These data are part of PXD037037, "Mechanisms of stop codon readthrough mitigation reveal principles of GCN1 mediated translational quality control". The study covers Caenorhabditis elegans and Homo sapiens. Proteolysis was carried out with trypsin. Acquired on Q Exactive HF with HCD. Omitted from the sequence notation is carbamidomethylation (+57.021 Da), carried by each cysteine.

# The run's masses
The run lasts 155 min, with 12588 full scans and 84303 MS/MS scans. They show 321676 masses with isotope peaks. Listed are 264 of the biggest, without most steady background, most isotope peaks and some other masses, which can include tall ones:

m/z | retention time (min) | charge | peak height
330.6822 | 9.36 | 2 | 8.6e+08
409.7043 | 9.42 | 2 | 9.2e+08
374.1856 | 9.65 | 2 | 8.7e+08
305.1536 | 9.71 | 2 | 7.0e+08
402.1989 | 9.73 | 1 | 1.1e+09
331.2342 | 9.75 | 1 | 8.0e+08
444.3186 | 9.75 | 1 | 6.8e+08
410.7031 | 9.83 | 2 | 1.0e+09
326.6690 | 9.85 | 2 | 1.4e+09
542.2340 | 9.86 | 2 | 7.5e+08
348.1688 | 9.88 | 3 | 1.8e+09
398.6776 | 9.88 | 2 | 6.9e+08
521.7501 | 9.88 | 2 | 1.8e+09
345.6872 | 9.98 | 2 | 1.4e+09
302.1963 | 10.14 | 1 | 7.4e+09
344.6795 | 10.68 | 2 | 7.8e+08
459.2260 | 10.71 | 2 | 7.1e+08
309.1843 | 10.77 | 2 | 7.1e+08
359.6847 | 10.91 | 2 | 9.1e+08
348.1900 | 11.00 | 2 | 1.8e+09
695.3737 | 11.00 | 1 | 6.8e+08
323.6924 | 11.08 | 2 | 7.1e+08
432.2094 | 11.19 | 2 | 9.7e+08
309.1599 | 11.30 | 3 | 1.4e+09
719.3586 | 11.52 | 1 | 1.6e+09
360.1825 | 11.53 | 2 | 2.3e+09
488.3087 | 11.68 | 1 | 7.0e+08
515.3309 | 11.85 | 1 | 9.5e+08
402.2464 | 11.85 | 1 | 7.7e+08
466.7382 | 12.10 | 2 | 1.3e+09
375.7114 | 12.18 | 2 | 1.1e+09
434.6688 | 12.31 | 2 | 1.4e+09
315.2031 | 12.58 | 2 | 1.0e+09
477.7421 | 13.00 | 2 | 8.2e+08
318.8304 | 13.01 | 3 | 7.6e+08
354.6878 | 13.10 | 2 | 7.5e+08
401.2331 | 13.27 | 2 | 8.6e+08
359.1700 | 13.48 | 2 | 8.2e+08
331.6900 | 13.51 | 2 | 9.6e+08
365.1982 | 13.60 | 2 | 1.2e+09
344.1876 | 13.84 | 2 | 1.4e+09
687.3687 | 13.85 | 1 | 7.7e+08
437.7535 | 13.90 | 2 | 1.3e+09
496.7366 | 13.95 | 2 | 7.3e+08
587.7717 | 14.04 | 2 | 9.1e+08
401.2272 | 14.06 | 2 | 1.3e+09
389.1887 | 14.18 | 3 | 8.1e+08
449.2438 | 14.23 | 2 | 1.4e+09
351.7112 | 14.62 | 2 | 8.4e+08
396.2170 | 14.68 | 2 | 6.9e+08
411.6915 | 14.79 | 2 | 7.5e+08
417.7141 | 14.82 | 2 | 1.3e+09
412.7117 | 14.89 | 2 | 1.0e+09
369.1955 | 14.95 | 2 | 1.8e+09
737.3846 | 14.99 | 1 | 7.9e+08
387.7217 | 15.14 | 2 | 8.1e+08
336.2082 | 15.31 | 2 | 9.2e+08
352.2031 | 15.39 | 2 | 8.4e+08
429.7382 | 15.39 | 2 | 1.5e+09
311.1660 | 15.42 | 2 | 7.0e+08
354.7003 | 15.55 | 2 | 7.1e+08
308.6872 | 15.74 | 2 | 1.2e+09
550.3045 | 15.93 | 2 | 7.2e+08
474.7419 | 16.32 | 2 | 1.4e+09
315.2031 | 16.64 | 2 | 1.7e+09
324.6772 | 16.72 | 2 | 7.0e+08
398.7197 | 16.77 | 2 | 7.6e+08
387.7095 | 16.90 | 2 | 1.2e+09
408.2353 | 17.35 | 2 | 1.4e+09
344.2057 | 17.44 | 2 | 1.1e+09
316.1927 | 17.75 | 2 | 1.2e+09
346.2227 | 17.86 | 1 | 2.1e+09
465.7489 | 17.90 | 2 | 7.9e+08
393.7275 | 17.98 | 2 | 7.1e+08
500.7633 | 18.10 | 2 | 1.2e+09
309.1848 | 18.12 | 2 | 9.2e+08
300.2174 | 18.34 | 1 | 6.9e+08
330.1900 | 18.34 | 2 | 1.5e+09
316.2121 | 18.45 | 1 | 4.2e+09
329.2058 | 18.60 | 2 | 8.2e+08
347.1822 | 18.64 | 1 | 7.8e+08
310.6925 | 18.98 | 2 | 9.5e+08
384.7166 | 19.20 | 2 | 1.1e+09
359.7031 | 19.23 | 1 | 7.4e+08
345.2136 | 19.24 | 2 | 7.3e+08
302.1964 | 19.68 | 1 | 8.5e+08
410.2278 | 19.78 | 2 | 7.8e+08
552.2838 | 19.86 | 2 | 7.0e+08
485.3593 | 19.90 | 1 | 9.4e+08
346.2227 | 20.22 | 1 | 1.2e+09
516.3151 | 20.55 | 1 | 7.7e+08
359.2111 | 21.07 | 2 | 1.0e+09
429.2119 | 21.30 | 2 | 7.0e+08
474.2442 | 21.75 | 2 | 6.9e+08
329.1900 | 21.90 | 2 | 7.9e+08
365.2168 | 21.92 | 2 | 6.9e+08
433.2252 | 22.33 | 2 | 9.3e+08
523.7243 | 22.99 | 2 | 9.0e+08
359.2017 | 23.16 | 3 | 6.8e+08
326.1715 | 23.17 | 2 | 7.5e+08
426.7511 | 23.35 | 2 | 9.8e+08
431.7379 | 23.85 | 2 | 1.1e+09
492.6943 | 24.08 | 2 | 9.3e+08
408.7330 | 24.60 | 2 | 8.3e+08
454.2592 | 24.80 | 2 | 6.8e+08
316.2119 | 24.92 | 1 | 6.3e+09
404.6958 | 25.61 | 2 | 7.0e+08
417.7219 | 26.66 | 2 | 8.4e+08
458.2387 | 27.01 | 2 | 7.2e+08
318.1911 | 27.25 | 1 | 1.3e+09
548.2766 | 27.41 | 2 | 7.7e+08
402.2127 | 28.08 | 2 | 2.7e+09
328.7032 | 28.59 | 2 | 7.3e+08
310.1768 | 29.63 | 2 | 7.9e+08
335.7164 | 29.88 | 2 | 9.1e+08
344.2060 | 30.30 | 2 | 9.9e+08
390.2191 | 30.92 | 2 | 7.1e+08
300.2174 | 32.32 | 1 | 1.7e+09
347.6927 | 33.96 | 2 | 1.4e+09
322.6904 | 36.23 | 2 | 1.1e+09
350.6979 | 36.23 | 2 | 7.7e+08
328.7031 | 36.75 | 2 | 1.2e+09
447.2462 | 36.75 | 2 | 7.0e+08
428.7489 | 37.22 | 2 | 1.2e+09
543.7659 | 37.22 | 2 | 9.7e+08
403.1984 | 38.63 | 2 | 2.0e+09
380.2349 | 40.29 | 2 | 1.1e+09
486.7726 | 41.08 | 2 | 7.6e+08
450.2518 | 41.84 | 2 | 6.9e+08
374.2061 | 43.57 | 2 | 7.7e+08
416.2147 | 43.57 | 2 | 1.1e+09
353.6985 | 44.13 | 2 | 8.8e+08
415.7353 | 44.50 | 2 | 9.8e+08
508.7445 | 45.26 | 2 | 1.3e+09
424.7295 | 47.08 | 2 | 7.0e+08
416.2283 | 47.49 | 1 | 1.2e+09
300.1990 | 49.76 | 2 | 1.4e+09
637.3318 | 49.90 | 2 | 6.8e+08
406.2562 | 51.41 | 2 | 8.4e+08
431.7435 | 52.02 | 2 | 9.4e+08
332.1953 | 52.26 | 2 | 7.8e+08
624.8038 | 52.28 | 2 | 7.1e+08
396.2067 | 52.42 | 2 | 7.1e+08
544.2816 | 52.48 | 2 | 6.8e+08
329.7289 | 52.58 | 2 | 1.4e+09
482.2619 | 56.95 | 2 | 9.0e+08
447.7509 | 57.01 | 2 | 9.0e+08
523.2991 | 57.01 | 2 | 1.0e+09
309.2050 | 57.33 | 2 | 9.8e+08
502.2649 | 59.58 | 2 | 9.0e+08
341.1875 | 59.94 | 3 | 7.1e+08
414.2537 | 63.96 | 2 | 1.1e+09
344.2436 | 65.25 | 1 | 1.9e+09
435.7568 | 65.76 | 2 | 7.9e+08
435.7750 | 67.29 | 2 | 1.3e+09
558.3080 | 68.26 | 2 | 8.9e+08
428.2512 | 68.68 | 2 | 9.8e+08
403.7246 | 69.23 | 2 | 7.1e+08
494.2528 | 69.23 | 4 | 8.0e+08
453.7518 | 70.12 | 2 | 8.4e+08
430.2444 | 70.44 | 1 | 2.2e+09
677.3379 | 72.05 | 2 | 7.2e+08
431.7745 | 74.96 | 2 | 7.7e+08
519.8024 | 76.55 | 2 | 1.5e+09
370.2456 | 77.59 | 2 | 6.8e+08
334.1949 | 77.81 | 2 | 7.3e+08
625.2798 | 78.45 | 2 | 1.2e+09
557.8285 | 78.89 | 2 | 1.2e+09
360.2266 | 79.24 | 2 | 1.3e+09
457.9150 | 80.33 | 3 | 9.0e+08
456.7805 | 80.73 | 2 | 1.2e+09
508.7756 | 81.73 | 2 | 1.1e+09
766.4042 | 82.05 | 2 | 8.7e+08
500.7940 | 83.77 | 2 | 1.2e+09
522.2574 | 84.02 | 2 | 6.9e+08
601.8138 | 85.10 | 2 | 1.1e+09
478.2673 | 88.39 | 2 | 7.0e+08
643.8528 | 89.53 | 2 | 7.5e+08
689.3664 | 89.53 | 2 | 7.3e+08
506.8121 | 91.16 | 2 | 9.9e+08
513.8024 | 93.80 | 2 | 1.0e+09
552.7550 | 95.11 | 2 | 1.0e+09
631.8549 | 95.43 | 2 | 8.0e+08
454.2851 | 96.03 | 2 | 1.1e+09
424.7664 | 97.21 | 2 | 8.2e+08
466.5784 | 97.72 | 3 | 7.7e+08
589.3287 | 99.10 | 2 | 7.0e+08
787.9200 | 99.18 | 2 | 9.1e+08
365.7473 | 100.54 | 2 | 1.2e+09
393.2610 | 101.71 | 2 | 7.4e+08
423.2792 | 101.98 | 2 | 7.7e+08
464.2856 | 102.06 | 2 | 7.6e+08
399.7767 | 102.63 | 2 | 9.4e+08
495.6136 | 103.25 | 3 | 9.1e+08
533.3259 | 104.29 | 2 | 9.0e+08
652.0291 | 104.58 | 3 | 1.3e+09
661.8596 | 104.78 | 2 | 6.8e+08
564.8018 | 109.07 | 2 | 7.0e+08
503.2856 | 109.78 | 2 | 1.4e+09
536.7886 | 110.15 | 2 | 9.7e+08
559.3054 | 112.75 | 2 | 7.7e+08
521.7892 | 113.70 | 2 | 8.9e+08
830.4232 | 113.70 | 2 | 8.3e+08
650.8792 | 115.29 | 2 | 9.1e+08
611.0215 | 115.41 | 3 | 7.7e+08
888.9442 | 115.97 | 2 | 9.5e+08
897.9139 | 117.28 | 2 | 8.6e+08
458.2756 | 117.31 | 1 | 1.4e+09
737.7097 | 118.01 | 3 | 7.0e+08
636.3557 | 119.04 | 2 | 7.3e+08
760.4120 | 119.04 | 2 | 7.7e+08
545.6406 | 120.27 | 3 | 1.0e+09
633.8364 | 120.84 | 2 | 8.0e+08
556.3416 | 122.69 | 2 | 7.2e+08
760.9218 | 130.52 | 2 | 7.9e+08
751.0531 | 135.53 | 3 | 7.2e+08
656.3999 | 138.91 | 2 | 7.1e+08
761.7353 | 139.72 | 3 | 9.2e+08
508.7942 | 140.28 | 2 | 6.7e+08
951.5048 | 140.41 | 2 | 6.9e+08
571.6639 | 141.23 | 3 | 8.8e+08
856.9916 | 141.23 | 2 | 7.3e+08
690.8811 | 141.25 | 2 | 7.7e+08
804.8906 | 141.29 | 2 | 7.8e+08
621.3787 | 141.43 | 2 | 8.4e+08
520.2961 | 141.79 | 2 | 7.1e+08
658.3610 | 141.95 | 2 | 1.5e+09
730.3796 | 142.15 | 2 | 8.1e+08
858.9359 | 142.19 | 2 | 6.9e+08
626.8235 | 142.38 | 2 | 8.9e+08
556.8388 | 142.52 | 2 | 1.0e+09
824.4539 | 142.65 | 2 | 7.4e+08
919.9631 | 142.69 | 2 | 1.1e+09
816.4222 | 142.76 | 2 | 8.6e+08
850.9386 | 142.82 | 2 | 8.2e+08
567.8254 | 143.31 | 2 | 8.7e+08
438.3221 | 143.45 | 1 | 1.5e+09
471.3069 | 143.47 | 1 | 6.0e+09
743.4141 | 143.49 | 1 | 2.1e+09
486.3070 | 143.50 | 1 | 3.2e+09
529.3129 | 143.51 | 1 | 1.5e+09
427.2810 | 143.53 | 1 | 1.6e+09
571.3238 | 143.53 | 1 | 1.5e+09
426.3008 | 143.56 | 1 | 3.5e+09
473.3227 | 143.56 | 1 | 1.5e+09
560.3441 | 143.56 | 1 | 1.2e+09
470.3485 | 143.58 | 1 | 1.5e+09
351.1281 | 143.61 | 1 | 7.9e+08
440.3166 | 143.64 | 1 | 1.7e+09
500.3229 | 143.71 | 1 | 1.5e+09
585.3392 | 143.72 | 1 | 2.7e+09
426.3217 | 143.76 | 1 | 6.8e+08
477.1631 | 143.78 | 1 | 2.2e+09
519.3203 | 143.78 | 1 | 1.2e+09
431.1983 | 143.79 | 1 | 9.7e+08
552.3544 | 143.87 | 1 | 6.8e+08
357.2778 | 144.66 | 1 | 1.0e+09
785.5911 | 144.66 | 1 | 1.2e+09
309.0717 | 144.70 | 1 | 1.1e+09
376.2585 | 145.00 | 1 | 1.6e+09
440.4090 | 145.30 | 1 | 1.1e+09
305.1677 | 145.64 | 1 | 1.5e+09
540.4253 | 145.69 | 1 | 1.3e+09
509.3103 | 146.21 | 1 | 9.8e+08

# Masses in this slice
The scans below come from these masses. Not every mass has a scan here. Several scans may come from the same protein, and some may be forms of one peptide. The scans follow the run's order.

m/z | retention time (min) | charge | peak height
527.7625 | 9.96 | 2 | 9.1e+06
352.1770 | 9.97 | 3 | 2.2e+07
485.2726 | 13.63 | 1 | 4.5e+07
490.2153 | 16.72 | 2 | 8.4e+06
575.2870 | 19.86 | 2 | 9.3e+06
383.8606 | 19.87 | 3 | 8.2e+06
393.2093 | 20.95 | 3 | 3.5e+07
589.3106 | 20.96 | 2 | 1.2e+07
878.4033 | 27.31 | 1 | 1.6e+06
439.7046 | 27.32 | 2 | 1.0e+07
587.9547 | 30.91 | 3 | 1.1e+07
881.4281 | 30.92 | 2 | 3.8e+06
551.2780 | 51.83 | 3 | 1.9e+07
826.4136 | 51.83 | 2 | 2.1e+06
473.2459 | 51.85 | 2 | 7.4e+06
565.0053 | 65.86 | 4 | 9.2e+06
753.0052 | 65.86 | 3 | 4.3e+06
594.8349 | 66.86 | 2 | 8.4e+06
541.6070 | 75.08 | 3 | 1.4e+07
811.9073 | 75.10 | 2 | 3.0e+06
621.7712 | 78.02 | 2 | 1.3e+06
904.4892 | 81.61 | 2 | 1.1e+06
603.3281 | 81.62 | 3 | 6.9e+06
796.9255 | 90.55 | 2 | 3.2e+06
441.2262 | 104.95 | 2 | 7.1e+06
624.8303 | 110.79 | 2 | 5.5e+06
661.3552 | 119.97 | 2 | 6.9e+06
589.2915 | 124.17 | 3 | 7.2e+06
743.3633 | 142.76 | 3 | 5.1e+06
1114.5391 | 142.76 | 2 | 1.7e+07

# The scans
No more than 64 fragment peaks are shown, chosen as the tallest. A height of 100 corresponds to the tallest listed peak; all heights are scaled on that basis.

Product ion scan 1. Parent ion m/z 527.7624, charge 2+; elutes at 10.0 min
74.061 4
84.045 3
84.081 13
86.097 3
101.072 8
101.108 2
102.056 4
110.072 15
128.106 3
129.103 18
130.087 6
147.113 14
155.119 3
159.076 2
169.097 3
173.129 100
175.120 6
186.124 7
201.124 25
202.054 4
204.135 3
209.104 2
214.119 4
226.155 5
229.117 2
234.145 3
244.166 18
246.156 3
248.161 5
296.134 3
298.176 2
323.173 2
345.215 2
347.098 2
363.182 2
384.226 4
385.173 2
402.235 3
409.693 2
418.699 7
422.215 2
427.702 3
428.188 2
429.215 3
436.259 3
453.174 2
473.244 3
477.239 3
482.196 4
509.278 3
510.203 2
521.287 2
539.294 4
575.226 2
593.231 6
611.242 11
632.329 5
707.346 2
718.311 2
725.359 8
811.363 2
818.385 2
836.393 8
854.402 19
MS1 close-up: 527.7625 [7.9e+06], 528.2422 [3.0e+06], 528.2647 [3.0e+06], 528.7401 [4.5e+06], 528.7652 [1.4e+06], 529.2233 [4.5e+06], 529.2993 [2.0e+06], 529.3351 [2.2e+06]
Top hit: TVEGEHGTPK
Conf.: 99%
Close rivals: n/a
Source protein: Chromo domain-containing protein cec-4 (cec-4, Q19972)
Fragment annotation:
- 147.11: y_1
- 244.17: y_2
- 345.22: y_3
- 402.24: y_4
- 539.29: y_5
- 725.36: y_7
- 363.18: y_7 2+
- 854.40: y_8
- 427.70: y_8 2+
- 477.24: y_9 2+
- 201.12: b_2
- 811.36: b_8
- 129.10: y_1-H2O
- 130.09: y_1-NH3
- 226.16: y_2-H2O
- 384.23: y_4-H2O
- 521.29: y_5-H2O
- 707.35: y_7-H2O
- 836.39: y_8-H2O
- 418.70: y_8-H2O 2+
- 74.06: a_1
- 173.13: a_2
- 159.08: internal-GT
- 229.12: internal-VE
- 296.13: internal-HGT
- 453.17: internal-EGEH
- 84.05: imm. E-H2O
- 84.08: imm. K-NH3
- 101.11: imm. K
- 102.06: imm. E
- 110.07: imm. H

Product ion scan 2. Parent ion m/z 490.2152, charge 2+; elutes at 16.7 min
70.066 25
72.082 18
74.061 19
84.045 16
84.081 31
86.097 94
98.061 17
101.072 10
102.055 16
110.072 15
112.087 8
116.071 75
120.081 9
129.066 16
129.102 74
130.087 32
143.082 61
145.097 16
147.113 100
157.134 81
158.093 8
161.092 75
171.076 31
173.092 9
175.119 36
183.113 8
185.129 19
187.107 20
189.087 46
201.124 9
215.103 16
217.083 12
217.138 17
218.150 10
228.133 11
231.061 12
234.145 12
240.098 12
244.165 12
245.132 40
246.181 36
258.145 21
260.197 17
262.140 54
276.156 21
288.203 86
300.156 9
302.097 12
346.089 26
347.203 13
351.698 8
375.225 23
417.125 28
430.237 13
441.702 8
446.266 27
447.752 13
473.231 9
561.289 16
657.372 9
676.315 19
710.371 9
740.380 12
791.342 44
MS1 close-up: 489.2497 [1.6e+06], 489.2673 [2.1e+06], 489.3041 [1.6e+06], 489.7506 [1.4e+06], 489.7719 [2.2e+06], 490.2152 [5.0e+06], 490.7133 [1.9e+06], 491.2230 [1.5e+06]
Top hit: STDDDALDK
Conf.: 99%
Close rivals: n/a
Source protein: E3 UFM1-protein ligase 1 homolog (ufl-1, Q17750)
Fragment annotation:
- 147.11: y_1
- 262.14: y_2
- 375.23: y_3
- 446.27: y_4
- 561.29: y_5
- 676.32: y_6
- 791.34: y_7
- 189.09: b_2
- 129.10: y_1-H2O
- 130.09: y_1-NH3
- 171.08: b_2-H2O
- 161.09: a_2
- 300.16: internal-DAL
- 302.10: internal-DDA
- 346.09: internal-DDD
- 417.13: internal-DDDA
- 74.06: imm. T
- 84.08: imm. K-NH3
- 86.10: imm. L/I

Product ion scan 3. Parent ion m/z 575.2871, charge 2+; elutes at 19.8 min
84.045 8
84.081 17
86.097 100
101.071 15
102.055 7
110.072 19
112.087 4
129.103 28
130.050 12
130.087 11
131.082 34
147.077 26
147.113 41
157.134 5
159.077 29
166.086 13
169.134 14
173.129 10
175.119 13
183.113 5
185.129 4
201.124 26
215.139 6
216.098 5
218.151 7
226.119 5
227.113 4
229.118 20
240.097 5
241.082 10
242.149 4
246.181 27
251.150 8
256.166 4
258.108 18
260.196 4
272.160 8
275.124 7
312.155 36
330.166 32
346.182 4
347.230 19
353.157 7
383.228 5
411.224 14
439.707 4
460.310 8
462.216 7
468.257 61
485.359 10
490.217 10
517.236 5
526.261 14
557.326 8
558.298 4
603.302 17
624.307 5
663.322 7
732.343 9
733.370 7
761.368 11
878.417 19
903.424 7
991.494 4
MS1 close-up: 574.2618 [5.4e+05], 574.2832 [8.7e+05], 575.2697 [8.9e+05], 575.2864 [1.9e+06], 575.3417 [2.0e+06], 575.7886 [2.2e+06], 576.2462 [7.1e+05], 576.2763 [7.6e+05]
Top hit: SAISQHHIEQ
Conf.: 99%
Close rivals: n/a
Source protein: Asparagine synthetase [glutamine-hydrolyzing] (asns-2, Q21463)
Fragment annotation:
- 147.08: y_1
- 526.26: y_4
- 663.32: y_5
- 878.42: y_7
- 439.71: y_7 2+
- 991.49: y_8
- 159.08: b_2
- 272.16: b_3
- 624.31: b_6
- 761.37: b_7
- 130.05: y_1-NH3
- 258.11: y_2-H2O
- 131.08: a_2
- 733.37: a_7
- 353.16: internal-SQH
- 490.22: internal-SQHH
- 84.05: imm. E-H2O
- 86.10: imm. L/I
- 101.07: imm. Q
- 102.06: imm. E
- 110.07: imm. H

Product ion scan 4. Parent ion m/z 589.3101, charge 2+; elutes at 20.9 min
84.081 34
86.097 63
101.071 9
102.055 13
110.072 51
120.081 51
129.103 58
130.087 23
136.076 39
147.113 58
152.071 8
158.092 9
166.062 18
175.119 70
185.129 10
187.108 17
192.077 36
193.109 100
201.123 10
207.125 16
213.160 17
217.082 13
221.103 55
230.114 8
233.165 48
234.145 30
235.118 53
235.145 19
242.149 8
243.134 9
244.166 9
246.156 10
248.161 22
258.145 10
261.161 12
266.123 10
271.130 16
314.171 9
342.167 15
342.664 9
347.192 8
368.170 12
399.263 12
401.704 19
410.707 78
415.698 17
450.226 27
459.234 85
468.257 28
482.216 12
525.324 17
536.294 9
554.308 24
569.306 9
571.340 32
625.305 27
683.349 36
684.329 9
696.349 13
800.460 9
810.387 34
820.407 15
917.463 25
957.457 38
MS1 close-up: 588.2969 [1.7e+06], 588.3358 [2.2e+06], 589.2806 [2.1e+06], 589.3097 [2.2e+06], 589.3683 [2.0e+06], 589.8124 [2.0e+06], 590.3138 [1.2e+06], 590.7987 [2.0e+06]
Top hit: LFPHNTPHSK
Conf.: 99%
Close rivals: n/a
Source protein: Asparagine synthetase [glutamine-hydrolyzing] (asns-2, Q21463)
Fragment annotation:
- 147.11: y_1
- 234.15: y_2
- 468.26: y_4
- 569.31: y_5
- 683.35: y_6
- 820.41: y_7
- 410.71: y_7 2+
- 917.46: y_8
- 459.23: y_8 2+
- 261.16: b_2
- 129.10: y_1-H2O
- 130.09: y_1-NH3
- 401.70: y_7-H2O 2+
- 450.23: y_8-H2O 2+
- 233.17: a_2
- 84.08: imm. K-NH3
- 86.10: imm. L/I
- 110.07: imm. H
- 120.08: imm. F

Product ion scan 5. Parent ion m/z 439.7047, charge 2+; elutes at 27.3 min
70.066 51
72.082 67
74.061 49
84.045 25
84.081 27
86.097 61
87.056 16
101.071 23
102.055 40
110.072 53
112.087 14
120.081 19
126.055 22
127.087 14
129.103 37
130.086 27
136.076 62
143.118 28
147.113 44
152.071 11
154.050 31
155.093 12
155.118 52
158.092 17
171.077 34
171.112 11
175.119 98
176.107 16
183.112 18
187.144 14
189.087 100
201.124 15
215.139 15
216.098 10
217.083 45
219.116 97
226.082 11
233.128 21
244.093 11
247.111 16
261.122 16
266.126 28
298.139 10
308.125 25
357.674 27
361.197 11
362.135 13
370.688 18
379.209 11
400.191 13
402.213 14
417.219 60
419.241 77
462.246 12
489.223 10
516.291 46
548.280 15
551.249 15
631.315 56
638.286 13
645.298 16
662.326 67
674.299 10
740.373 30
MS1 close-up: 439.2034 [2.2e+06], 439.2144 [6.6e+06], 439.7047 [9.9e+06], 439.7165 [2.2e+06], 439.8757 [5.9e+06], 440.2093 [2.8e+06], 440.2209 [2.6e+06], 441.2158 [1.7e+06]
Top hit: SENEPFR
Conf.: 90%
Close rivals: n/a
Source protein: Uncharacterized protein (CELE_ZK1058.9, C9IY21)
Fragment annotation:
- 175.12: y_1
- 419.24: y_3
- 548.28: y_4
- 662.33: y_5
- 217.08: b_2
- 158.09: y_1-NH3
- 402.21: y_3-NH3
- 645.30: y_5-NH3
- 189.09: a_2
- 70.07: imm. P
- 84.05: imm. E-H2O
- 87.06: imm. N
- 102.06: imm. E
- 112.09: imm. R-NH3
- 120.08: imm. F

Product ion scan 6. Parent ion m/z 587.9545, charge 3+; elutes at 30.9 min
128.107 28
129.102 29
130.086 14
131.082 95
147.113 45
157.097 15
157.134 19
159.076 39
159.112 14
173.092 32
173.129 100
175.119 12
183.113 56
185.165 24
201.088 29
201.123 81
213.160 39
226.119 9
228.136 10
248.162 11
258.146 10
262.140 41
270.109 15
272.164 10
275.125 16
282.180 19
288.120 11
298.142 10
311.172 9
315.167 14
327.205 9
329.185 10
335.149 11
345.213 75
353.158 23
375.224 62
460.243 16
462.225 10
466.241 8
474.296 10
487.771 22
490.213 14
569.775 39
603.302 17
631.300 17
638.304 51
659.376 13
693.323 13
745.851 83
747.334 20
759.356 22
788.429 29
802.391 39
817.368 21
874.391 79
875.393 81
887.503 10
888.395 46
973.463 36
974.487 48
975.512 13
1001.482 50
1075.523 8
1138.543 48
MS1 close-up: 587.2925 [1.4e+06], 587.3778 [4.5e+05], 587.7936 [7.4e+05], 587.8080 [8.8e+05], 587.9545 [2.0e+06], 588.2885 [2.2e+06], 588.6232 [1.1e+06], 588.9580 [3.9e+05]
Compared with scan 3, this peptide measures about 612.28 Da heavier. Recurring here: that scan's b_2 and b_3. Shifted by that mass, divided by the ion's charge: scan 3's y_1 to 759.36 (y_6 here), y_4 to 1138.54 (y_9 here), y_7 2+ to 745.85 (y_12 2+ here).
Top hit: SAISQHHIEQCRPQA
Conf.: 99%
Close rivals: n/a
Source protein: Asparagine synthetase [glutamine-hydrolyzing] (asns-2, Q21463)
Fragment annotation:
- 315.17: y_3
- 631.30: y_5
- 759.36: y_6
- 888.40: y_7
- 1001.48: y_8
- 1138.54: y_9
- 569.78: y_9 2+
- 638.30: y_10 2+
- 745.85: y_12 2+
- 802.39: y_13 2+
- 159.08: b_2
- 272.16: b_3
- 201.09: y_2-NH3
- 298.14: y_3-NH3
- 693.32: y_11-H2O 2+
- 131.08: a_2
- 335.15: internal-SQH-H2O
- 353.16: internal-SQH
- 466.24: internal-ISQH
- 490.21: internal-SQHH
Looks chimeric with: VTVGAGNDDPTK/2 at m/z 587.29, with y_1 147.11, b_2 201.12, y_2 248.16, y_3 345.21, y_4 460.24, y_8 817.37, y_9 874.39, y_10 973.46

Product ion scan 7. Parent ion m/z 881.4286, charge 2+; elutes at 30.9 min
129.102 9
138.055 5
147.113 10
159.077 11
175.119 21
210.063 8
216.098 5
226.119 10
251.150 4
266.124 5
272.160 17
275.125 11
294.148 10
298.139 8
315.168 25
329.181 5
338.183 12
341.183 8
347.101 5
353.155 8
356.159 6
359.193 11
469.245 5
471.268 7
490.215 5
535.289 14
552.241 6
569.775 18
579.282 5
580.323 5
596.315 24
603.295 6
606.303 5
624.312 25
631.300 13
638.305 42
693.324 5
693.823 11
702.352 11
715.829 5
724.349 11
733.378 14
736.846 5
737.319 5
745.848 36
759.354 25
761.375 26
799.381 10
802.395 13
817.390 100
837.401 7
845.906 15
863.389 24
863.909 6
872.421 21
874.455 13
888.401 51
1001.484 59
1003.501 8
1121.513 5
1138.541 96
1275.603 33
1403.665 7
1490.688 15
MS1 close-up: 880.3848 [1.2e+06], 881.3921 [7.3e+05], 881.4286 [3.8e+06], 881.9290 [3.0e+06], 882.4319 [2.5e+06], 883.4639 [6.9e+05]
The same neutral mass as scan 6, at another charge and at about the same time. Recurring here: that scan's y_6, y_7, y_8, y_9, y_9 2+, y_10 2+, y_12 2+ and y_13 2+.
Top hit: SAISQHHIEQCRPQA
Conf.: 99%
Close rivals: n/a
Source protein: Asparagine synthetase [glutamine-hydrolyzing] (asns-2, Q21463)
Fragment annotation:
- 315.17: y_3
- 471.27: y_4
- 631.30: y_5
- 759.35: y_6
- 888.40: y_7
- 1001.48: y_8
- 1138.54: y_9
- 569.78: y_9 2+
- 1275.60: y_10
- 638.31: y_10 2+
- 1403.67: y_11
- 1490.69: y_12
- 745.85: y_12 2+
- 802.40: y_13 2+
- 159.08: b_2
- 272.16: b_3
- 359.19: b_4
- 624.31: b_6
- 761.38: b_7
- 874.46: b_8
- 1003.50: b_9
- 724.35: b_12 2+
- 298.14: y_3-NH3
- 1121.51: y_9-NH3
- 693.32: y_11-H2O 2+
- 693.82: y_11-NH3 2+
- 736.85: y_12-H2O 2+
- 341.18: b_4-H2O
- 469.25: b_5-H2O
- 606.30: b_6-H2O
- 715.83: b_12-NH3 2+
- 596.32: a_6
- 733.38: a_7
- 872.42: parent-H2O 2+
- 216.10: internal-SQ
- 226.12: internal-PQ
- 251.15: internal-HI
- 266.12: internal-QH
- 275.13: internal-HH
- 329.18: internal-ISQ
- 353.16: internal-SQH
- 490.22: internal-SQHH

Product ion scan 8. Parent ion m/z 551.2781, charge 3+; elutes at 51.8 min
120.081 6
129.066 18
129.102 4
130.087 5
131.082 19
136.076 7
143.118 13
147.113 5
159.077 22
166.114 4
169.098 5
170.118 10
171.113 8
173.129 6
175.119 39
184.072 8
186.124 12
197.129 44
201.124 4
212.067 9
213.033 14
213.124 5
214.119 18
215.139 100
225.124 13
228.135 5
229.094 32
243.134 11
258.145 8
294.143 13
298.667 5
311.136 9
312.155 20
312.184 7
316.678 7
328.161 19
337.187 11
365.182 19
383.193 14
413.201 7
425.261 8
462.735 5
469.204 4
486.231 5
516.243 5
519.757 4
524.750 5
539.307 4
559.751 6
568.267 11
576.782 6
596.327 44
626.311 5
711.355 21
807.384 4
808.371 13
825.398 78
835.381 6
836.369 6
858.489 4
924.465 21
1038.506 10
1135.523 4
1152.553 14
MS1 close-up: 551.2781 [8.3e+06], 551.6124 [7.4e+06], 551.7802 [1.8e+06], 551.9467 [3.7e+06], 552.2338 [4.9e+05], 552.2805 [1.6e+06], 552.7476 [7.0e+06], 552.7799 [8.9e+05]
Top hit: EISAVNNVNDGNLHR
Conf.: 99%
Close rivals: n/a
Source protein: Uncharacterized protein (CELE_ZK1058.9, C9IY21)
Fragment annotation:
- 175.12: y_1
- 425.26: y_3
- 539.31: y_4
- 596.33: y_5
- 298.67: y_5 2+
- 711.36: y_6
- 825.40: y_7
- 413.20: y_7 2+
- 924.47: y_8
- 462.74: y_8 2+
- 1038.51: y_9
- 519.76: y_9 2+
- 1152.55: y_10
- 576.78: y_10 2+
- 626.31: y_11 2+
- 243.13: b_2
- 807.38: y_7-H2O
- 808.37: y_7-NH3
- 1135.52: y_10-NH3
- 568.27: y_10-NH3 2+
- 225.12: b_2-H2O
- 312.16: b_3-H2O
- 383.19: b_4-H2O
- 215.14: a_2
- 131.08: internal-SA-CO
- 143.12: internal-AV-CO
- 159.08: internal-SA
- 171.11: internal-AV
- 173.13: internal-IS-CO
- 186.12: internal-VN-CO
- 201.12: internal-IS
- 214.12: internal-VN
- 228.14: internal-NL
- 229.09: internal-NN
- 258.15: internal-SAV
- 328.16: internal-VNN

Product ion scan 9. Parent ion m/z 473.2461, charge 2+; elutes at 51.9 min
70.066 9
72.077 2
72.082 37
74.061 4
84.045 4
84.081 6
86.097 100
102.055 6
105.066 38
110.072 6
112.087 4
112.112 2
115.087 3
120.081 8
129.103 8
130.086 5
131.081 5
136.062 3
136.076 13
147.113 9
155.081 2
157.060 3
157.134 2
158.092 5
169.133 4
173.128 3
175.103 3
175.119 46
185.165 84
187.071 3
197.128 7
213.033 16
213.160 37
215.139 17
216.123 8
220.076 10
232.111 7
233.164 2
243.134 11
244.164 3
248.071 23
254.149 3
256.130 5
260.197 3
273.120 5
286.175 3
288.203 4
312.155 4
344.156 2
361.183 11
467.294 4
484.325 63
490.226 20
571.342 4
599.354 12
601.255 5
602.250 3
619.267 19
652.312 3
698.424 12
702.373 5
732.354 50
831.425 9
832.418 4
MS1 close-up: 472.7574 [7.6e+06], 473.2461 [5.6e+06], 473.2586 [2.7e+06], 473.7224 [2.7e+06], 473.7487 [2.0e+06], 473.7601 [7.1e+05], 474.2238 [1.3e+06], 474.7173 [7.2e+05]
Top hit: SCVDPVLR
Conf.: 95%
Close rivals: n/a
Source protein: DUF19 domain-containing protein (CELE_F54D5.4, Q20770)
Fragment annotation:
- 175.12: y_1
- 288.20: y_2
- 484.33: y_4
- 599.35: y_5
- 698.42: y_6
- 248.07: b_2
- 158.09: y_1-NH3
- 467.29: y_4-NH3
- 220.08: a_2
- 312.16: internal-VDP
- 70.07: imm. P
- 72.08: imm. V
- 86.10: imm. L/I
- 112.09: imm. R-NH3
Looks chimeric with: LVLEEADR/2 at m/z 472.76, with b_2 213.16, y_3 361.18, y_4 490.23, y_5 619.27, y_6 732.35, y_7 831.43

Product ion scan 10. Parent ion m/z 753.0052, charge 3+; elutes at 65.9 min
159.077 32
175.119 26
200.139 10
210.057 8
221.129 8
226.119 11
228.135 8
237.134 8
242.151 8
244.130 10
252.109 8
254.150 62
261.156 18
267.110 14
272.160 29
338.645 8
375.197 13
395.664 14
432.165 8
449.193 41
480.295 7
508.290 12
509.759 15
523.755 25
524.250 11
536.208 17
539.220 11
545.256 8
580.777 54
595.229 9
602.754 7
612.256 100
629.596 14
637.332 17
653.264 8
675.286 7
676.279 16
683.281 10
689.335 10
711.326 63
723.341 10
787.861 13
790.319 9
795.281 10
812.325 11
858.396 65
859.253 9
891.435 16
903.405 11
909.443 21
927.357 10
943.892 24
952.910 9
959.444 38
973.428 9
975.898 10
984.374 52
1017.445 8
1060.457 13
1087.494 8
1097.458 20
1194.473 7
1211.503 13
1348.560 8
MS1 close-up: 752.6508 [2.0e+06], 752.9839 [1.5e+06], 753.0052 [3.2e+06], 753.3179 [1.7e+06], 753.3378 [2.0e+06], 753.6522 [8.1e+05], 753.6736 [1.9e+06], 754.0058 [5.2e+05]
Top hit: ASLVHENSAHNIGDEFCN(deam)NK
Conf.: 95%
Close rivals: n/a
Source protein: Asparagine synthetase [glutamine-hydrolyzing] (asns-2, Q21463)
Fragment annotation:
- 261.16: y_2
- 536.21: y_4
- 683.28: y_5
- 812.33: y_6
- 927.36: y_7
- 984.37: y_8
- 1097.46: y_9
- 1211.50: y_10
- 1348.56: y_11
- 943.89: y_16 2+
- 159.08: b_2
- 272.16: b_3
- 508.29: b_5
- 637.33: b_6
- 909.44: b_9
- 523.76: b_10 2+
- 580.78: b_11 2+
- 723.34: b_14 2+
- 787.86: b_15 2+
- 244.13: y_2-NH3
- 1194.47: y_10-NH3
- 254.15: b_3-H2O
- 891.44: b_9-H2O
- 480.30: a_5
- 200.14: internal-NI-CO
- 228.14: internal-NI
- 237.13: internal-VH
- 252.11: internal-HN
- 267.11: internal-HE

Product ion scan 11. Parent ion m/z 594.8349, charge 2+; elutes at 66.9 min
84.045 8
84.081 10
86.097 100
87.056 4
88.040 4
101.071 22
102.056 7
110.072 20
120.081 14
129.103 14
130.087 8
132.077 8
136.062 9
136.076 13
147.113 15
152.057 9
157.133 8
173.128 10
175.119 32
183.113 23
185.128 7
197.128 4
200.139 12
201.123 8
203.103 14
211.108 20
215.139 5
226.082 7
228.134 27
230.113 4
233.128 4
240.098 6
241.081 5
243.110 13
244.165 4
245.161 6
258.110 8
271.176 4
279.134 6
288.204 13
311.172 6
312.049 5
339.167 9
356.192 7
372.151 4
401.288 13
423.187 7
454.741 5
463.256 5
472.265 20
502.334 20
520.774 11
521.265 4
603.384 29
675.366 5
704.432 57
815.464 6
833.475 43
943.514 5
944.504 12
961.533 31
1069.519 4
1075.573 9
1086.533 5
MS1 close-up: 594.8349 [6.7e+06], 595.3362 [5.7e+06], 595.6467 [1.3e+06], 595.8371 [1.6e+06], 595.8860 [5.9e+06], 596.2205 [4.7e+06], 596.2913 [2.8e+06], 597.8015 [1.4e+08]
Top hit: LNQETTTLLR
Conf.: 99%
Close rivals: n/a
Source protein: E3 UFM1-protein ligase 1 homolog (ufl-1, Q17750)
Fragment annotation:
- 175.12: y_1
- 288.20: y_2
- 401.29: y_3
- 502.33: y_4
- 603.38: y_5
- 704.43: y_6
- 833.48: y_7
- 961.53: y_8
- 1075.57: y_9
- 228.13: b_2
- 356.19: b_3
- 271.18: y_2-NH3
- 815.46: y_7-H2O
- 943.51: y_8-H2O
- 944.50: y_8-NH3
- 472.27: y_8-H2O 2+
- 211.11: b_2-NH3
- 339.17: b_3-NH3
- 200.14: a_2
- 197.13: internal-TL-H2O
- 203.10: internal-TT
- 215.14: internal-TL
- 230.11: internal-QE-CO
- 240.10: internal-QE-H2O
- 243.11: internal-NQ
- 258.11: internal-QE
- 372.15: internal-NQE
- 84.05: imm. E-H2O
- 86.10: imm. L/I
- 87.06: imm. N
- 101.07: imm. Q
- 102.06: imm. E

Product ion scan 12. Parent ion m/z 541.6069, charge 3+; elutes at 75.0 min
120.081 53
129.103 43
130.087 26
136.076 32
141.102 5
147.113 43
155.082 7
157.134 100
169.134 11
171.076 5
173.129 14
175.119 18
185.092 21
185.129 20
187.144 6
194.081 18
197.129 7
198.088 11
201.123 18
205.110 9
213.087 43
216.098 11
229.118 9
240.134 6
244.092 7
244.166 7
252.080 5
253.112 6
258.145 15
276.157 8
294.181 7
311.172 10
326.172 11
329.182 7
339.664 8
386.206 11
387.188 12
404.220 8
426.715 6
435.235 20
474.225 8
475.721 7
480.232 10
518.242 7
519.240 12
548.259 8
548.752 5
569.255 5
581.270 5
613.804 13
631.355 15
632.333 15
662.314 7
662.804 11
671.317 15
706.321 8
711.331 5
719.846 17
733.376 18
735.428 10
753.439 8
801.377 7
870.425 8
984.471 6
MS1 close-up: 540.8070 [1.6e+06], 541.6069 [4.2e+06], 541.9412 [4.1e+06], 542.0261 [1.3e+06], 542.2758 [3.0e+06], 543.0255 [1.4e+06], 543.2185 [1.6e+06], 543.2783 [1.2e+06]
Top hit: AIPDLENHTLDQEK
Conf.: 99%
Close rivals: n/a
Source protein: Chromo domain-containing protein cec-4 (cec-4, Q19972)
Fragment annotation:
- 147.11: y_1
- 276.16: y_2
- 404.22: y_3
- 519.24: y_4
- 632.33: y_5
- 733.38: y_6
- 870.43: y_7
- 984.47: y_8
- 613.80: y_10 2+
- 671.32: y_11 2+
- 719.85: y_12 2+
- 480.23: y_12 3+
- 185.13: b_2
- 129.10: y_1-H2O
- 130.09: y_1-NH3
- 258.15: y_2-H2O
- 386.21: y_3-H2O
- 387.19: y_3-NH3
- 426.72: y_7-H2O 2+
- 548.26: y_9-H2O 2+
- 548.75: y_9-NH3 2+
- 662.31: y_11-H2O 2+
- 662.80: y_11-NH3 2+
- 711.33: y_12-NH3 2+
- 157.13: a_2
- 185.09: internal-PD-CO
- 201.12: internal-DL-CO
- 213.09: internal-PD
- 216.10: internal-EN-CO
- 229.12: internal-DL
- 244.09: internal-EN
- 326.17: internal-IPD
- 569.26: internal-PDLEN
- 706.32: internal-PDLENH

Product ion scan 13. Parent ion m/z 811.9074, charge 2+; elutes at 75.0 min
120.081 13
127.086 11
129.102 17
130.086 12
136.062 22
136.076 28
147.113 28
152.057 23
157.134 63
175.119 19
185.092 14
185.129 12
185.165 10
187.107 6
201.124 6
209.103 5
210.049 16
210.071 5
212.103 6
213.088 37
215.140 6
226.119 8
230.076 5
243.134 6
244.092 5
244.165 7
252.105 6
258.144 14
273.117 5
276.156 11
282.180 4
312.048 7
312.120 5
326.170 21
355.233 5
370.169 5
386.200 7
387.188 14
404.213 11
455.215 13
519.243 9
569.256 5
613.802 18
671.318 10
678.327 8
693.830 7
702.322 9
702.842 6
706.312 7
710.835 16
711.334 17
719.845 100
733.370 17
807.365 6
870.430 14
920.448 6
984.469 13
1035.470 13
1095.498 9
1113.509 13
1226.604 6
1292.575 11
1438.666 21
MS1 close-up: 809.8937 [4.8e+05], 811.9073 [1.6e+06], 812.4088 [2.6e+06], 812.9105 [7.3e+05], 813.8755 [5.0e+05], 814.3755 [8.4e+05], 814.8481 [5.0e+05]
Same neutral mass as scan 12, in a different charge state and at about the same time. The peaks in common include that scan's y_3, y_4, y_6, y_7, y_8, y_10 2+, y_11 2+ and y_12 2+.
Top hit: AIPDLENHTLDQEK
Conf.: 99%
Close rivals: n/a
Source protein: Chromo domain-containing protein cec-4 (cec-4, Q19972)
Fragment annotation:
- 147.11: y_1
- 276.16: y_2
- 404.21: y_3
- 519.24: y_4
- 733.37: y_6
- 870.43: y_7
- 984.47: y_8
- 1113.51: y_9
- 1226.60: y_10
- 613.80: y_10 2+
- 671.32: y_11 2+
- 1438.67: y_12
- 719.85: y_12 2+
- 185.13: b_2
- 282.18: b_3
- 129.10: y_1-H2O
- 130.09: y_1-NH3
- 258.14: y_2-H2O
- 386.20: y_3-H2O
- 387.19: y_3-NH3
- 1095.50: y_9-H2O
- 710.84: y_12-H2O 2+
- 711.33: y_12-NH3 2+
- 157.13: a_2
- 185.09: internal-PD-CO
- 213.09: internal-PD
- 215.14: internal-TL
- 243.13: internal-LE
- 244.09: internal-EN
- 326.17: internal-IPD
- 455.22: internal-PDLE
- 569.26: internal-PDLEN
- 706.31: internal-PDLENH

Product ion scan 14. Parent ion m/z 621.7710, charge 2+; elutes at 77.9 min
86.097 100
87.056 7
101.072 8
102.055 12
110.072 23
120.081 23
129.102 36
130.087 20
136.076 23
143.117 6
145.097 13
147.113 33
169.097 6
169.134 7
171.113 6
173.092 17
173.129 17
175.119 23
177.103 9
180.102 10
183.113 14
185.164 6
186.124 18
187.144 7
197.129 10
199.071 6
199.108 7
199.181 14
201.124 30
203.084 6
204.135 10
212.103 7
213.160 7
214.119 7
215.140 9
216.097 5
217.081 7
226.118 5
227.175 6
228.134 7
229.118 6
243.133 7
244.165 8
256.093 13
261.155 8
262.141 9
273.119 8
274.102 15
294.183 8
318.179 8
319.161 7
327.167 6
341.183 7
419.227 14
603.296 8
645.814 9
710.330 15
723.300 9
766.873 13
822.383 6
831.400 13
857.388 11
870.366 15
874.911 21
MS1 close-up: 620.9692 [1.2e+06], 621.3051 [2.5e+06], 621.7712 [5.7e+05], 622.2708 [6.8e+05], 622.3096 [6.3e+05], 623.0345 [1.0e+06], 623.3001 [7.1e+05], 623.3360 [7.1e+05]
Top hit: GDTVFSMADDGK
Conf.: 99%
Close rivals: n/a
Source protein: U3 small nucleolar RNA-associated protein 15 homolog (CELE_Y23H5B.5, Q9N477)
Fragment annotation:
- 147.11: y_1
- 204.14: y_2
- 319.16: y_3
- 723.30: y_7
- 870.37: y_8
- 274.10: b_3
- 129.10: y_1-H2O
- 130.09: y_1-NH3
- 186.12: y_2-H2O
- 256.09: b_3-H2O
- 120.08: imm. F

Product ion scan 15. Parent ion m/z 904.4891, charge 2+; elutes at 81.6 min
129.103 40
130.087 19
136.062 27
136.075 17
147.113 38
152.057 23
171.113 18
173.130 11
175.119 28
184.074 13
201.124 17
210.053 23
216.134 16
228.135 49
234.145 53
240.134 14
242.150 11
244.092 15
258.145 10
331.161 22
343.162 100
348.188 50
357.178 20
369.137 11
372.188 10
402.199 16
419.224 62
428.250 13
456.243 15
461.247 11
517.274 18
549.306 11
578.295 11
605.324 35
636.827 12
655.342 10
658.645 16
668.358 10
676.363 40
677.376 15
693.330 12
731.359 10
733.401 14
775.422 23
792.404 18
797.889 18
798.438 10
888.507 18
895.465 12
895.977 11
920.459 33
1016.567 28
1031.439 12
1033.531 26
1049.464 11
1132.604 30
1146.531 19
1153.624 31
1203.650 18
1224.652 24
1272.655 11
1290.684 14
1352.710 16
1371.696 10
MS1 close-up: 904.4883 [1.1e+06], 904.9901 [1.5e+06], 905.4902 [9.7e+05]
Top hit: VQDIQAHQLVASVANSK
Conf.: 99%
Close rivals: n/a
Source protein: E3 UFM1-protein ligase 1 homolog (ufl-1, Q17750)
Fragment annotation:
- 147.11: y_1
- 234.15: y_2
- 348.19: y_3
- 419.22: y_4
- 605.32: y_6
- 676.36: y_7
- 775.42: y_8
- 888.51: y_9
- 1016.57: y_10
- 1153.62: y_11
- 1224.65: y_12
- 1352.71: y_13
- 733.40: y_14 2+
- 228.14: b_2
- 343.16: b_3
- 456.24: b_4
- 655.34: b_6
- 792.40: b_7
- 920.46: b_8
- 1033.53: b_9
- 517.27: b_9 2+
- 1132.60: b_10
- 1203.65: b_11
- 1290.68: b_12
- 129.10: y_1-H2O
- 130.09: y_1-NH3
- 216.13: y_2-H2O
- 331.16: y_3-NH3
- 402.20: y_4-NH3
- 668.36: y_13-NH3 2+
- 1272.66: b_12-H2O
- 636.83: b_12-H2O 2+
- 428.25: a_4
- 895.47: parent-H2O 2+
- 895.98: parent-NH3 2+
- 171.11: internal-VA
- 240.13: internal-VAS-H2O
- 242.15: internal-IQ
- 244.09: internal-QD
- 258.15: internal-VAS
- 357.18: internal-QDI
- 372.19: internal-SVAN

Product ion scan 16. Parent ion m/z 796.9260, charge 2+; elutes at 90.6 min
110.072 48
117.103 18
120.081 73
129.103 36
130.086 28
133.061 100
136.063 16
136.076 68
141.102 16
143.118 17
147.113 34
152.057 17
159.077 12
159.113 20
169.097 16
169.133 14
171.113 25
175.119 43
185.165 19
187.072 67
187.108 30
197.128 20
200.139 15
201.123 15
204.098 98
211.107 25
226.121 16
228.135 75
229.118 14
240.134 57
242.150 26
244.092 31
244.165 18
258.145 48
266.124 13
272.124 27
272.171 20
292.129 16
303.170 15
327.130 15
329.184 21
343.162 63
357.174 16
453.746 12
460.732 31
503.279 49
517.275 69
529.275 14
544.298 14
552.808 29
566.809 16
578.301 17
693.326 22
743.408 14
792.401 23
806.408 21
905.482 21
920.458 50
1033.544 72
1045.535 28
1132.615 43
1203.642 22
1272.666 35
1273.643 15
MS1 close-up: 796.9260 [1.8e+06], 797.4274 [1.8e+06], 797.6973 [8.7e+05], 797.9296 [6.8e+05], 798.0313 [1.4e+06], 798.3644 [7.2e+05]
Against scan 15, this peptide measures about 215.13 Da lighter. The peaks in common include scan 15's b_2, b_3, b_7, b_8, b_9, b_9 2+, b_10 and b_11. Moved by the same mass: that scan's y_3 to 133.06 (y_1 here), y_4 to 204.10 (y_2 here).
Top hit: VQDIQAHQLVASVAN
Conf.: 99%
Close rivals: n/a
Source protein: E3 UFM1-protein ligase 1 homolog (ufl-1, Q17750)
Fragment annotation:
- 133.06: y_1
- 204.10: y_2
- 303.17: y_3
- 228.14: b_2
- 343.16: b_3
- 792.40: b_7
- 920.46: b_8
- 460.73: b_8 2+
- 1033.54: b_9
- 517.28: b_9 2+
- 1132.62: b_10
- 566.81: b_10 2+
- 1203.64: b_11
- 187.07: y_2-NH3
- 211.11: b_2-NH3
- 1272.67: b_12-H2O
- 200.14: a_2
- 143.12: internal-VA-CO
- 159.08: internal-AS
- 159.11: internal-SV-CO
- 169.10: internal-SV-H2O
- 171.11: internal-VA
- 187.11: internal-SV
- 201.12: internal-DI-CO
- 229.12: internal-DI
- 240.13: internal-VAS-H2O
- 242.15: internal-IQ
- 244.09: internal-QD
- 258.15: internal-VAS
- 266.12: internal-HQ
- 329.18: internal-ASVA
- 357.17: internal-QDI
- 110.07: imm. H

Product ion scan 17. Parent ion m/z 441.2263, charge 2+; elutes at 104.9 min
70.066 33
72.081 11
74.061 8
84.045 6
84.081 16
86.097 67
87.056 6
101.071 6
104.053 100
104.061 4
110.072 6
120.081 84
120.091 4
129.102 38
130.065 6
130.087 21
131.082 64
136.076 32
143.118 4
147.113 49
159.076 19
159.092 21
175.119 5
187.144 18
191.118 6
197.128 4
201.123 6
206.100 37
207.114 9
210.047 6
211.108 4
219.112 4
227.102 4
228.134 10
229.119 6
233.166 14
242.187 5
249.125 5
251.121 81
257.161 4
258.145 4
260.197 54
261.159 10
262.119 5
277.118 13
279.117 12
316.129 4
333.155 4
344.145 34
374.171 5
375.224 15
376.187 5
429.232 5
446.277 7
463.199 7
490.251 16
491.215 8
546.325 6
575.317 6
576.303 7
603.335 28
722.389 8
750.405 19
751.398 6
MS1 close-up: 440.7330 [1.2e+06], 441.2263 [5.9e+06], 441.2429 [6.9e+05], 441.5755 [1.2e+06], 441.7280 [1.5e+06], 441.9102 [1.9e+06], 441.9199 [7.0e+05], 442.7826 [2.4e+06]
Top hit: MFLDDLK
Conf.: 99%
Close rivals: n/a
Source protein: MARVEL domain-containing protein (clc-15, Q1ZXT9)
Fragment annotation:
- 147.11: y_1
- 260.20: y_2
- 375.22: y_3
- 490.25: y_4
- 603.34: y_5
- 750.41: y_6
- 279.12: b_2
- 129.10: y_1-H2O
- 130.09: y_1-NH3
- 242.19: y_2-H2O
- 251.12: a_2
- 201.12: internal-LD-CO
- 229.12: internal-LD
- 233.17: internal-FL-CO
- 261.16: internal-FL
- 344.15: internal-LDD
- 376.19: internal-FLD
- 491.22: internal-FLDD
- 84.08: imm. K-NH3
- 86.10: imm. L/I
- 104.05: imm. M
- 120.08: imm. F

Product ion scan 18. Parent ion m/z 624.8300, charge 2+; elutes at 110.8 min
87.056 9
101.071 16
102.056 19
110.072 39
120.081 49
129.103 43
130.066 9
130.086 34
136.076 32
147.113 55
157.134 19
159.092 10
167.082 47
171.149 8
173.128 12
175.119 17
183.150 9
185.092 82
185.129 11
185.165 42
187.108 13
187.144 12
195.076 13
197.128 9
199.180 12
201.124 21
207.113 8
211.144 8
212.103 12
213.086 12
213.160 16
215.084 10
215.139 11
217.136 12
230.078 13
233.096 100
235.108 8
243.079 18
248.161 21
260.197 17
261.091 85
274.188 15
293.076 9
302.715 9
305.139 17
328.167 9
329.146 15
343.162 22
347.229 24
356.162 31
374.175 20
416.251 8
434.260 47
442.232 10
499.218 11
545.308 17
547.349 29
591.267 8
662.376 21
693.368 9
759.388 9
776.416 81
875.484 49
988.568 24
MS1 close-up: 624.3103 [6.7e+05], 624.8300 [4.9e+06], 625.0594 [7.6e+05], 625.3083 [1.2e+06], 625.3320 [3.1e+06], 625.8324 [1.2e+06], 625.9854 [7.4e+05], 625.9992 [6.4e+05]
Top hit: EMLVNDISSLK
Conf.: 99%
Close rivals: n/a
Source protein: E3 UFM1-protein ligase 1 homolog (ufl-1, Q17750)
Fragment annotation:
- 147.11: y_1
- 260.20: y_2
- 347.23: y_3
- 434.26: y_4
- 547.35: y_5
- 662.38: y_6
- 776.42: y_7
- 875.48: y_8
- 988.57: y_9
- 261.09: b_2
- 374.18: b_3
- 129.10: y_1-H2O
- 130.09: y_1-NH3
- 416.25: y_4-H2O
- 759.39: y_7-NH3
- 243.08: b_2-H2O
- 356.16: b_3-H2O
- 102.06: a_1
- 233.10: a_2
- 173.13: internal-IS-CO
- 185.17: internal-LV-CO
- 201.12: internal-IS
- 213.16: internal-LV
- 230.08: internal-ND
- 329.15: internal-VND
- 343.16: internal-NDI
- 442.23: internal-LVND
- 87.06: imm. N

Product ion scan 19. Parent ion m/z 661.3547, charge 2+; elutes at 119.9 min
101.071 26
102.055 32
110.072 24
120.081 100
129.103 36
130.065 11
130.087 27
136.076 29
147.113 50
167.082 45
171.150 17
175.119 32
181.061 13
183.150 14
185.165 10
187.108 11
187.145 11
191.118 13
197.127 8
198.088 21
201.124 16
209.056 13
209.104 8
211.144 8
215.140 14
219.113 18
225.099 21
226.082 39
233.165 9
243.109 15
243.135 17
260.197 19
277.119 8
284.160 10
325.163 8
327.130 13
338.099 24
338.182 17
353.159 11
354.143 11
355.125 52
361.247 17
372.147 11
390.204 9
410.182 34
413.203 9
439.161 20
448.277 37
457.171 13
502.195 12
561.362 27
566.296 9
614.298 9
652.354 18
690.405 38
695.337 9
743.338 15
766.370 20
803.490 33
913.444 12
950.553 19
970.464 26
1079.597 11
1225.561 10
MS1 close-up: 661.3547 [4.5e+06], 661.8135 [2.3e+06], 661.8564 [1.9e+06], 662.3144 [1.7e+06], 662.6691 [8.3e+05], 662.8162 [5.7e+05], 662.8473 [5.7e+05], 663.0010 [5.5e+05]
Top hit: QNEFLEISTLK
Conf.: 99%
Close rivals: n/a
Source protein: E3 UFM1-protein ligase 1 homolog (ufl-1, Q17750)
Fragment annotation:
- 147.11: y_1
- 260.20: y_2
- 361.25: y_3
- 448.28: y_4
- 561.36: y_5
- 690.41: y_6
- 803.49: y_7
- 950.55: y_8
- 1079.60: y_9
- 243.11: b_2
- 372.15: b_3
- 129.10: y_1-H2O
- 130.09: y_1-NH3
- 225.10: b_2-H2O
- 226.08: b_2-NH3
- 354.14: b_3-H2O
- 355.13: b_3-NH3
- 502.20: b_4-NH3
- 614.30: b_5-H2O
- 743.34: b_6-H2O
- 101.07: a_1
- 652.35: parent-H2O 2+
- 187.15: internal-TL-CO
- 197.13: internal-TL-H2O
- 201.12: internal-IS
- 215.14: internal-TL
- 243.14: internal-LE
- 277.12: internal-EF
- 390.20: internal-EFL
- 102.06: imm. E
- 120.08: imm. F

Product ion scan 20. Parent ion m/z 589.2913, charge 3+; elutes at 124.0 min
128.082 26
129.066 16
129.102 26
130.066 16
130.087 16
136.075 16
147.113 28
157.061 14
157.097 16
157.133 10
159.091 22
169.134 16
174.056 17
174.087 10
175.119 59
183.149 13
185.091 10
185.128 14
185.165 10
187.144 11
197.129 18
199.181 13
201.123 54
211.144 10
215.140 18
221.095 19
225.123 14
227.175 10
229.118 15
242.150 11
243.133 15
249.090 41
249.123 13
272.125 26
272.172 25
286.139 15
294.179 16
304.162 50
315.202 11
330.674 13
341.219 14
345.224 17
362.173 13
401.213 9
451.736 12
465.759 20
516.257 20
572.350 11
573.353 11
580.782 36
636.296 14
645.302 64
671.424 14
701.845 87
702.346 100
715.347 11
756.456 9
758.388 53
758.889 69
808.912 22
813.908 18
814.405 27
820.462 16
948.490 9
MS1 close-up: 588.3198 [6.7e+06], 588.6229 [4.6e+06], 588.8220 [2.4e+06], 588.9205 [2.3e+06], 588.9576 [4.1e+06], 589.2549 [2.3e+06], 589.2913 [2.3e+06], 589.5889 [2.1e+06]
Top hit: not identified

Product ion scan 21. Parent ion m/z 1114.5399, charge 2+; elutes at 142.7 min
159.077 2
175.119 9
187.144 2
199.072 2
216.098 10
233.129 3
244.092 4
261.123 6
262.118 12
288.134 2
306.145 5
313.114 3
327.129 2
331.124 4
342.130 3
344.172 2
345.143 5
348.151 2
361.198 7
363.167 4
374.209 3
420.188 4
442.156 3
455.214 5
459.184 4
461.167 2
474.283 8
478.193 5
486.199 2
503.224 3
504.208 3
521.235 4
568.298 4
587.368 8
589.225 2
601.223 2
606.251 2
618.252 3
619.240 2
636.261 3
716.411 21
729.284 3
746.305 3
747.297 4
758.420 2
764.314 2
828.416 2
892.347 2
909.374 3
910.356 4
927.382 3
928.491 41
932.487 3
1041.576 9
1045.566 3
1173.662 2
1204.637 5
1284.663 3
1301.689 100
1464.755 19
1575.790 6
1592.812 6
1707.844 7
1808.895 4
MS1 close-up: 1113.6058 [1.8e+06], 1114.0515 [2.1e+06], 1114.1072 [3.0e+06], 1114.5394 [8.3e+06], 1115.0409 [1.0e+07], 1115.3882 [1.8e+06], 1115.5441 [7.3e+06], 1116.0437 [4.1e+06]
Top hit: SAFNTDQYPYLPDEILWR
Conf.: 99%
Close rivals: n/a
Source protein: Asparagine synthetase [glutamine-hydrolyzing] (asns-2, Q21463)
Fragment annotation:
- 175.12: y_1
- 361.20: y_2
- 474.28: y_3
- 587.37: y_4
- 716.41: y_5
- 928.49: y_7
- 1041.58: y_8
- 1204.64: y_9
- 1301.69: y_10
- 1464.76: y_11
- 1592.81: y_12
- 1707.84: y_13
- 1808.90: y_14
- 159.08: b_2
- 306.15: b_3
- 420.19: b_4
- 521.24: b_5
- 636.26: b_6
- 764.31: b_7
- 927.38: b_8
- 344.17: y_2-NH3
- 1284.66: y_10-NH3
- 1575.79: y_12-NH3
- 288.13: b_3-H2O
- 503.22: b_5-H2O
- 504.21: b_5-NH3
- 618.25: b_6-H2O
- 619.24: b_6-NH3
- 746.31: b_7-H2O
- 747.30: b_7-NH3
- 909.37: b_8-H2O
- 910.36: b_8-NH3
- 216.10: internal-NT
- 233.13: internal-YP-CO
- 244.09: internal-DQ
- 261.12: internal-YP
- 262.12: internal-FN
- 313.11: internal-NTD-H2O
- 327.13: internal-TDQ-H2O
- 331.12: internal-NTD
- 342.13: internal-PDE
- 345.14: internal-TDQ
- 363.17: internal-FNT
- 374.21: internal-PYL
- 455.21: internal-LPDE
- 459.18: internal-NTDQ
- 478.19: internal-FNTD
- 568.30: internal-PDEIL

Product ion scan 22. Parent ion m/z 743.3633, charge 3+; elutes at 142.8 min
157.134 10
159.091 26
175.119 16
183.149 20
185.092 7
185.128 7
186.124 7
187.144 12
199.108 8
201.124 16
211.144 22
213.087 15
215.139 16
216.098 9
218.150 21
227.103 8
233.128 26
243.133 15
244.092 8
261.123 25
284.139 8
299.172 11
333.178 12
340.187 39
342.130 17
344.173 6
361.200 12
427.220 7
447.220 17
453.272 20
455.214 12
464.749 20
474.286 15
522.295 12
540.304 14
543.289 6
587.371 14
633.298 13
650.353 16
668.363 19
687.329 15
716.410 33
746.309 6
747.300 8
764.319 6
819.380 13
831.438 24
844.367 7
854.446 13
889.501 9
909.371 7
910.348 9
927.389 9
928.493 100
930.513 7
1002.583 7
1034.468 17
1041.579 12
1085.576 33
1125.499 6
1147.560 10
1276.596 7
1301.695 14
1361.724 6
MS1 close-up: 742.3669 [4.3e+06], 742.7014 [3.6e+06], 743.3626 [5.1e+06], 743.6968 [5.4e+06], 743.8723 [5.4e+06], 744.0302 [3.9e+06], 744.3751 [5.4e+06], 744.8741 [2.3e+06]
Same neutral mass as scan 21, at another charge and at about the same time. Recurring here: scan 21's y_1, y_2, y_3, y_4, y_5, y_7, y_8 and y_10.
Top hit: SAFNTDQYPYLPDEILWR
Conf.: 99%
Close rivals: n/a
Source protein: Asparagine synthetase [glutamine-hydrolyzing] (asns-2, Q21463)
Fragment annotation:
- 175.12: y_1
- 361.20: y_2
- 474.29: y_3
- 587.37: y_4
- 716.41: y_5
- 831.44: y_6
- 928.49: y_7
- 464.75: y_7 2+
- 1041.58: y_8
- 1301.70: y_10
- 764.32: b_7
- 927.39: b_8
- 344.17: y_2-NH3
- 746.31: b_7-H2O
- 747.30: b_7-NH3
- 909.37: b_8-H2O
- 342.13: internal-PDE
- 455.21: internal-LPDE
- 159.09: imm. W

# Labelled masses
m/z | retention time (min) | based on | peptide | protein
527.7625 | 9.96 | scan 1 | TVEGEHGTPK | cec-4
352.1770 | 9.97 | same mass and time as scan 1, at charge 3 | TVEGEHGTPK | cec-4
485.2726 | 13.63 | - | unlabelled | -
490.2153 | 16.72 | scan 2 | STDDDALDK | ufl-1
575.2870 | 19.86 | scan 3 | SAISQHHIEQ | asns-2
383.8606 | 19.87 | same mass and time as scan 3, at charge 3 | SAISQHHIEQ | asns-2
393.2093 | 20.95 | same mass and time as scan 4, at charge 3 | LFPHNTPHSK | asns-2
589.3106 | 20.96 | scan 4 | LFPHNTPHSK | asns-2
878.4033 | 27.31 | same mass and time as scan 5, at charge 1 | SENEPFR | Uncharacterized protein (C9IY21)
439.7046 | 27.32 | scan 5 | SENEPFR | Uncharacterized protein (C9IY21)
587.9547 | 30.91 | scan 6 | SAISQHHIEQCRPQA | asns-2
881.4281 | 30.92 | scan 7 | SAISQHHIEQCRPQA | asns-2
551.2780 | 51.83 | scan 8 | EISAVNNVNDGNLHR | Uncharacterized protein (C9IY21)
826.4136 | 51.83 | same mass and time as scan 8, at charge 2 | EISAVNNVNDGNLHR | Uncharacterized protein (C9IY21)
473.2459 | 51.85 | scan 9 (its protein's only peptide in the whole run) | SCVDPVLR | DUF19 domain-containing protein (Q20770) (rests on one peptide)
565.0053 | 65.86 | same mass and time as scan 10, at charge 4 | ASLVHENSAHNIGDEFCN(deam)NK | asns-2
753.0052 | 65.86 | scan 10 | ASLVHENSAHNIGDEFCN(deam)NK | asns-2
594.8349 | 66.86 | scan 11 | LNQETTTLLR | ufl-1
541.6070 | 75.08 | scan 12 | AIPDLENHTLDQEK | cec-4
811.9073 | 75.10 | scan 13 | AIPDLENHTLDQEK | cec-4
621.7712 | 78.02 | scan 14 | GDTVFSMADDGK | U3 small nucleolar RNA-associated protein 15 homolog (Q9N477)
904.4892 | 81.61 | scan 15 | VQDIQAHQLVASVANSK | ufl-1
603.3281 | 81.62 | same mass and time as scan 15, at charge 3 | VQDIQAHQLVASVANSK | ufl-1
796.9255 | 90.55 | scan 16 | VQDIQAHQLVASVAN | ufl-1
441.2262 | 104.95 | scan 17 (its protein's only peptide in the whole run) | MFLDDLK | clc-15 (rests on one peptide)
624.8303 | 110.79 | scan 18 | EMLVNDISSLK | ufl-1
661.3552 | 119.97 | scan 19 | QNEFLEISTLK | ufl-1
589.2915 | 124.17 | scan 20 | unlabelled | -
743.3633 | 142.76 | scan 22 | SAFNTDQYPYLPDEILWR | asns-2
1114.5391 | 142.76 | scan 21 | SAFNTDQYPYLPDEILWR | asns-2

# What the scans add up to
- Scans 1, 12 and 13: 2 peptides of Chromo domain-containing protein cec-4 (cec-4, Q19972). These scans cover residues 5-14 and 213-226 of its 270 residues.
- Scans 2, 11, 15, 16, 18 and 19: 6 peptides of E3 UFM1-protein ligase 1 homolog (ufl-1, Q17750). These scans cover residues 261-271, 478-487, 490-506, 599-607 and 720-730 of its 735 residues.
- Scans 3, 4, 6, 7, 10, 21 and 22: 5 peptides of Asparagine synthetase [glutamine-hydrolyzing] (asns-2, Q21463). These scans cover residues 432-449, 485-494 and 533-567 of its 567 residues.
- Scans 5 and 8: 2 peptides of Uncharacterized protein (CELE_ZK1058.9, C9IY21). These scans cover residues 143-157 and 177-183 of its 312 residues.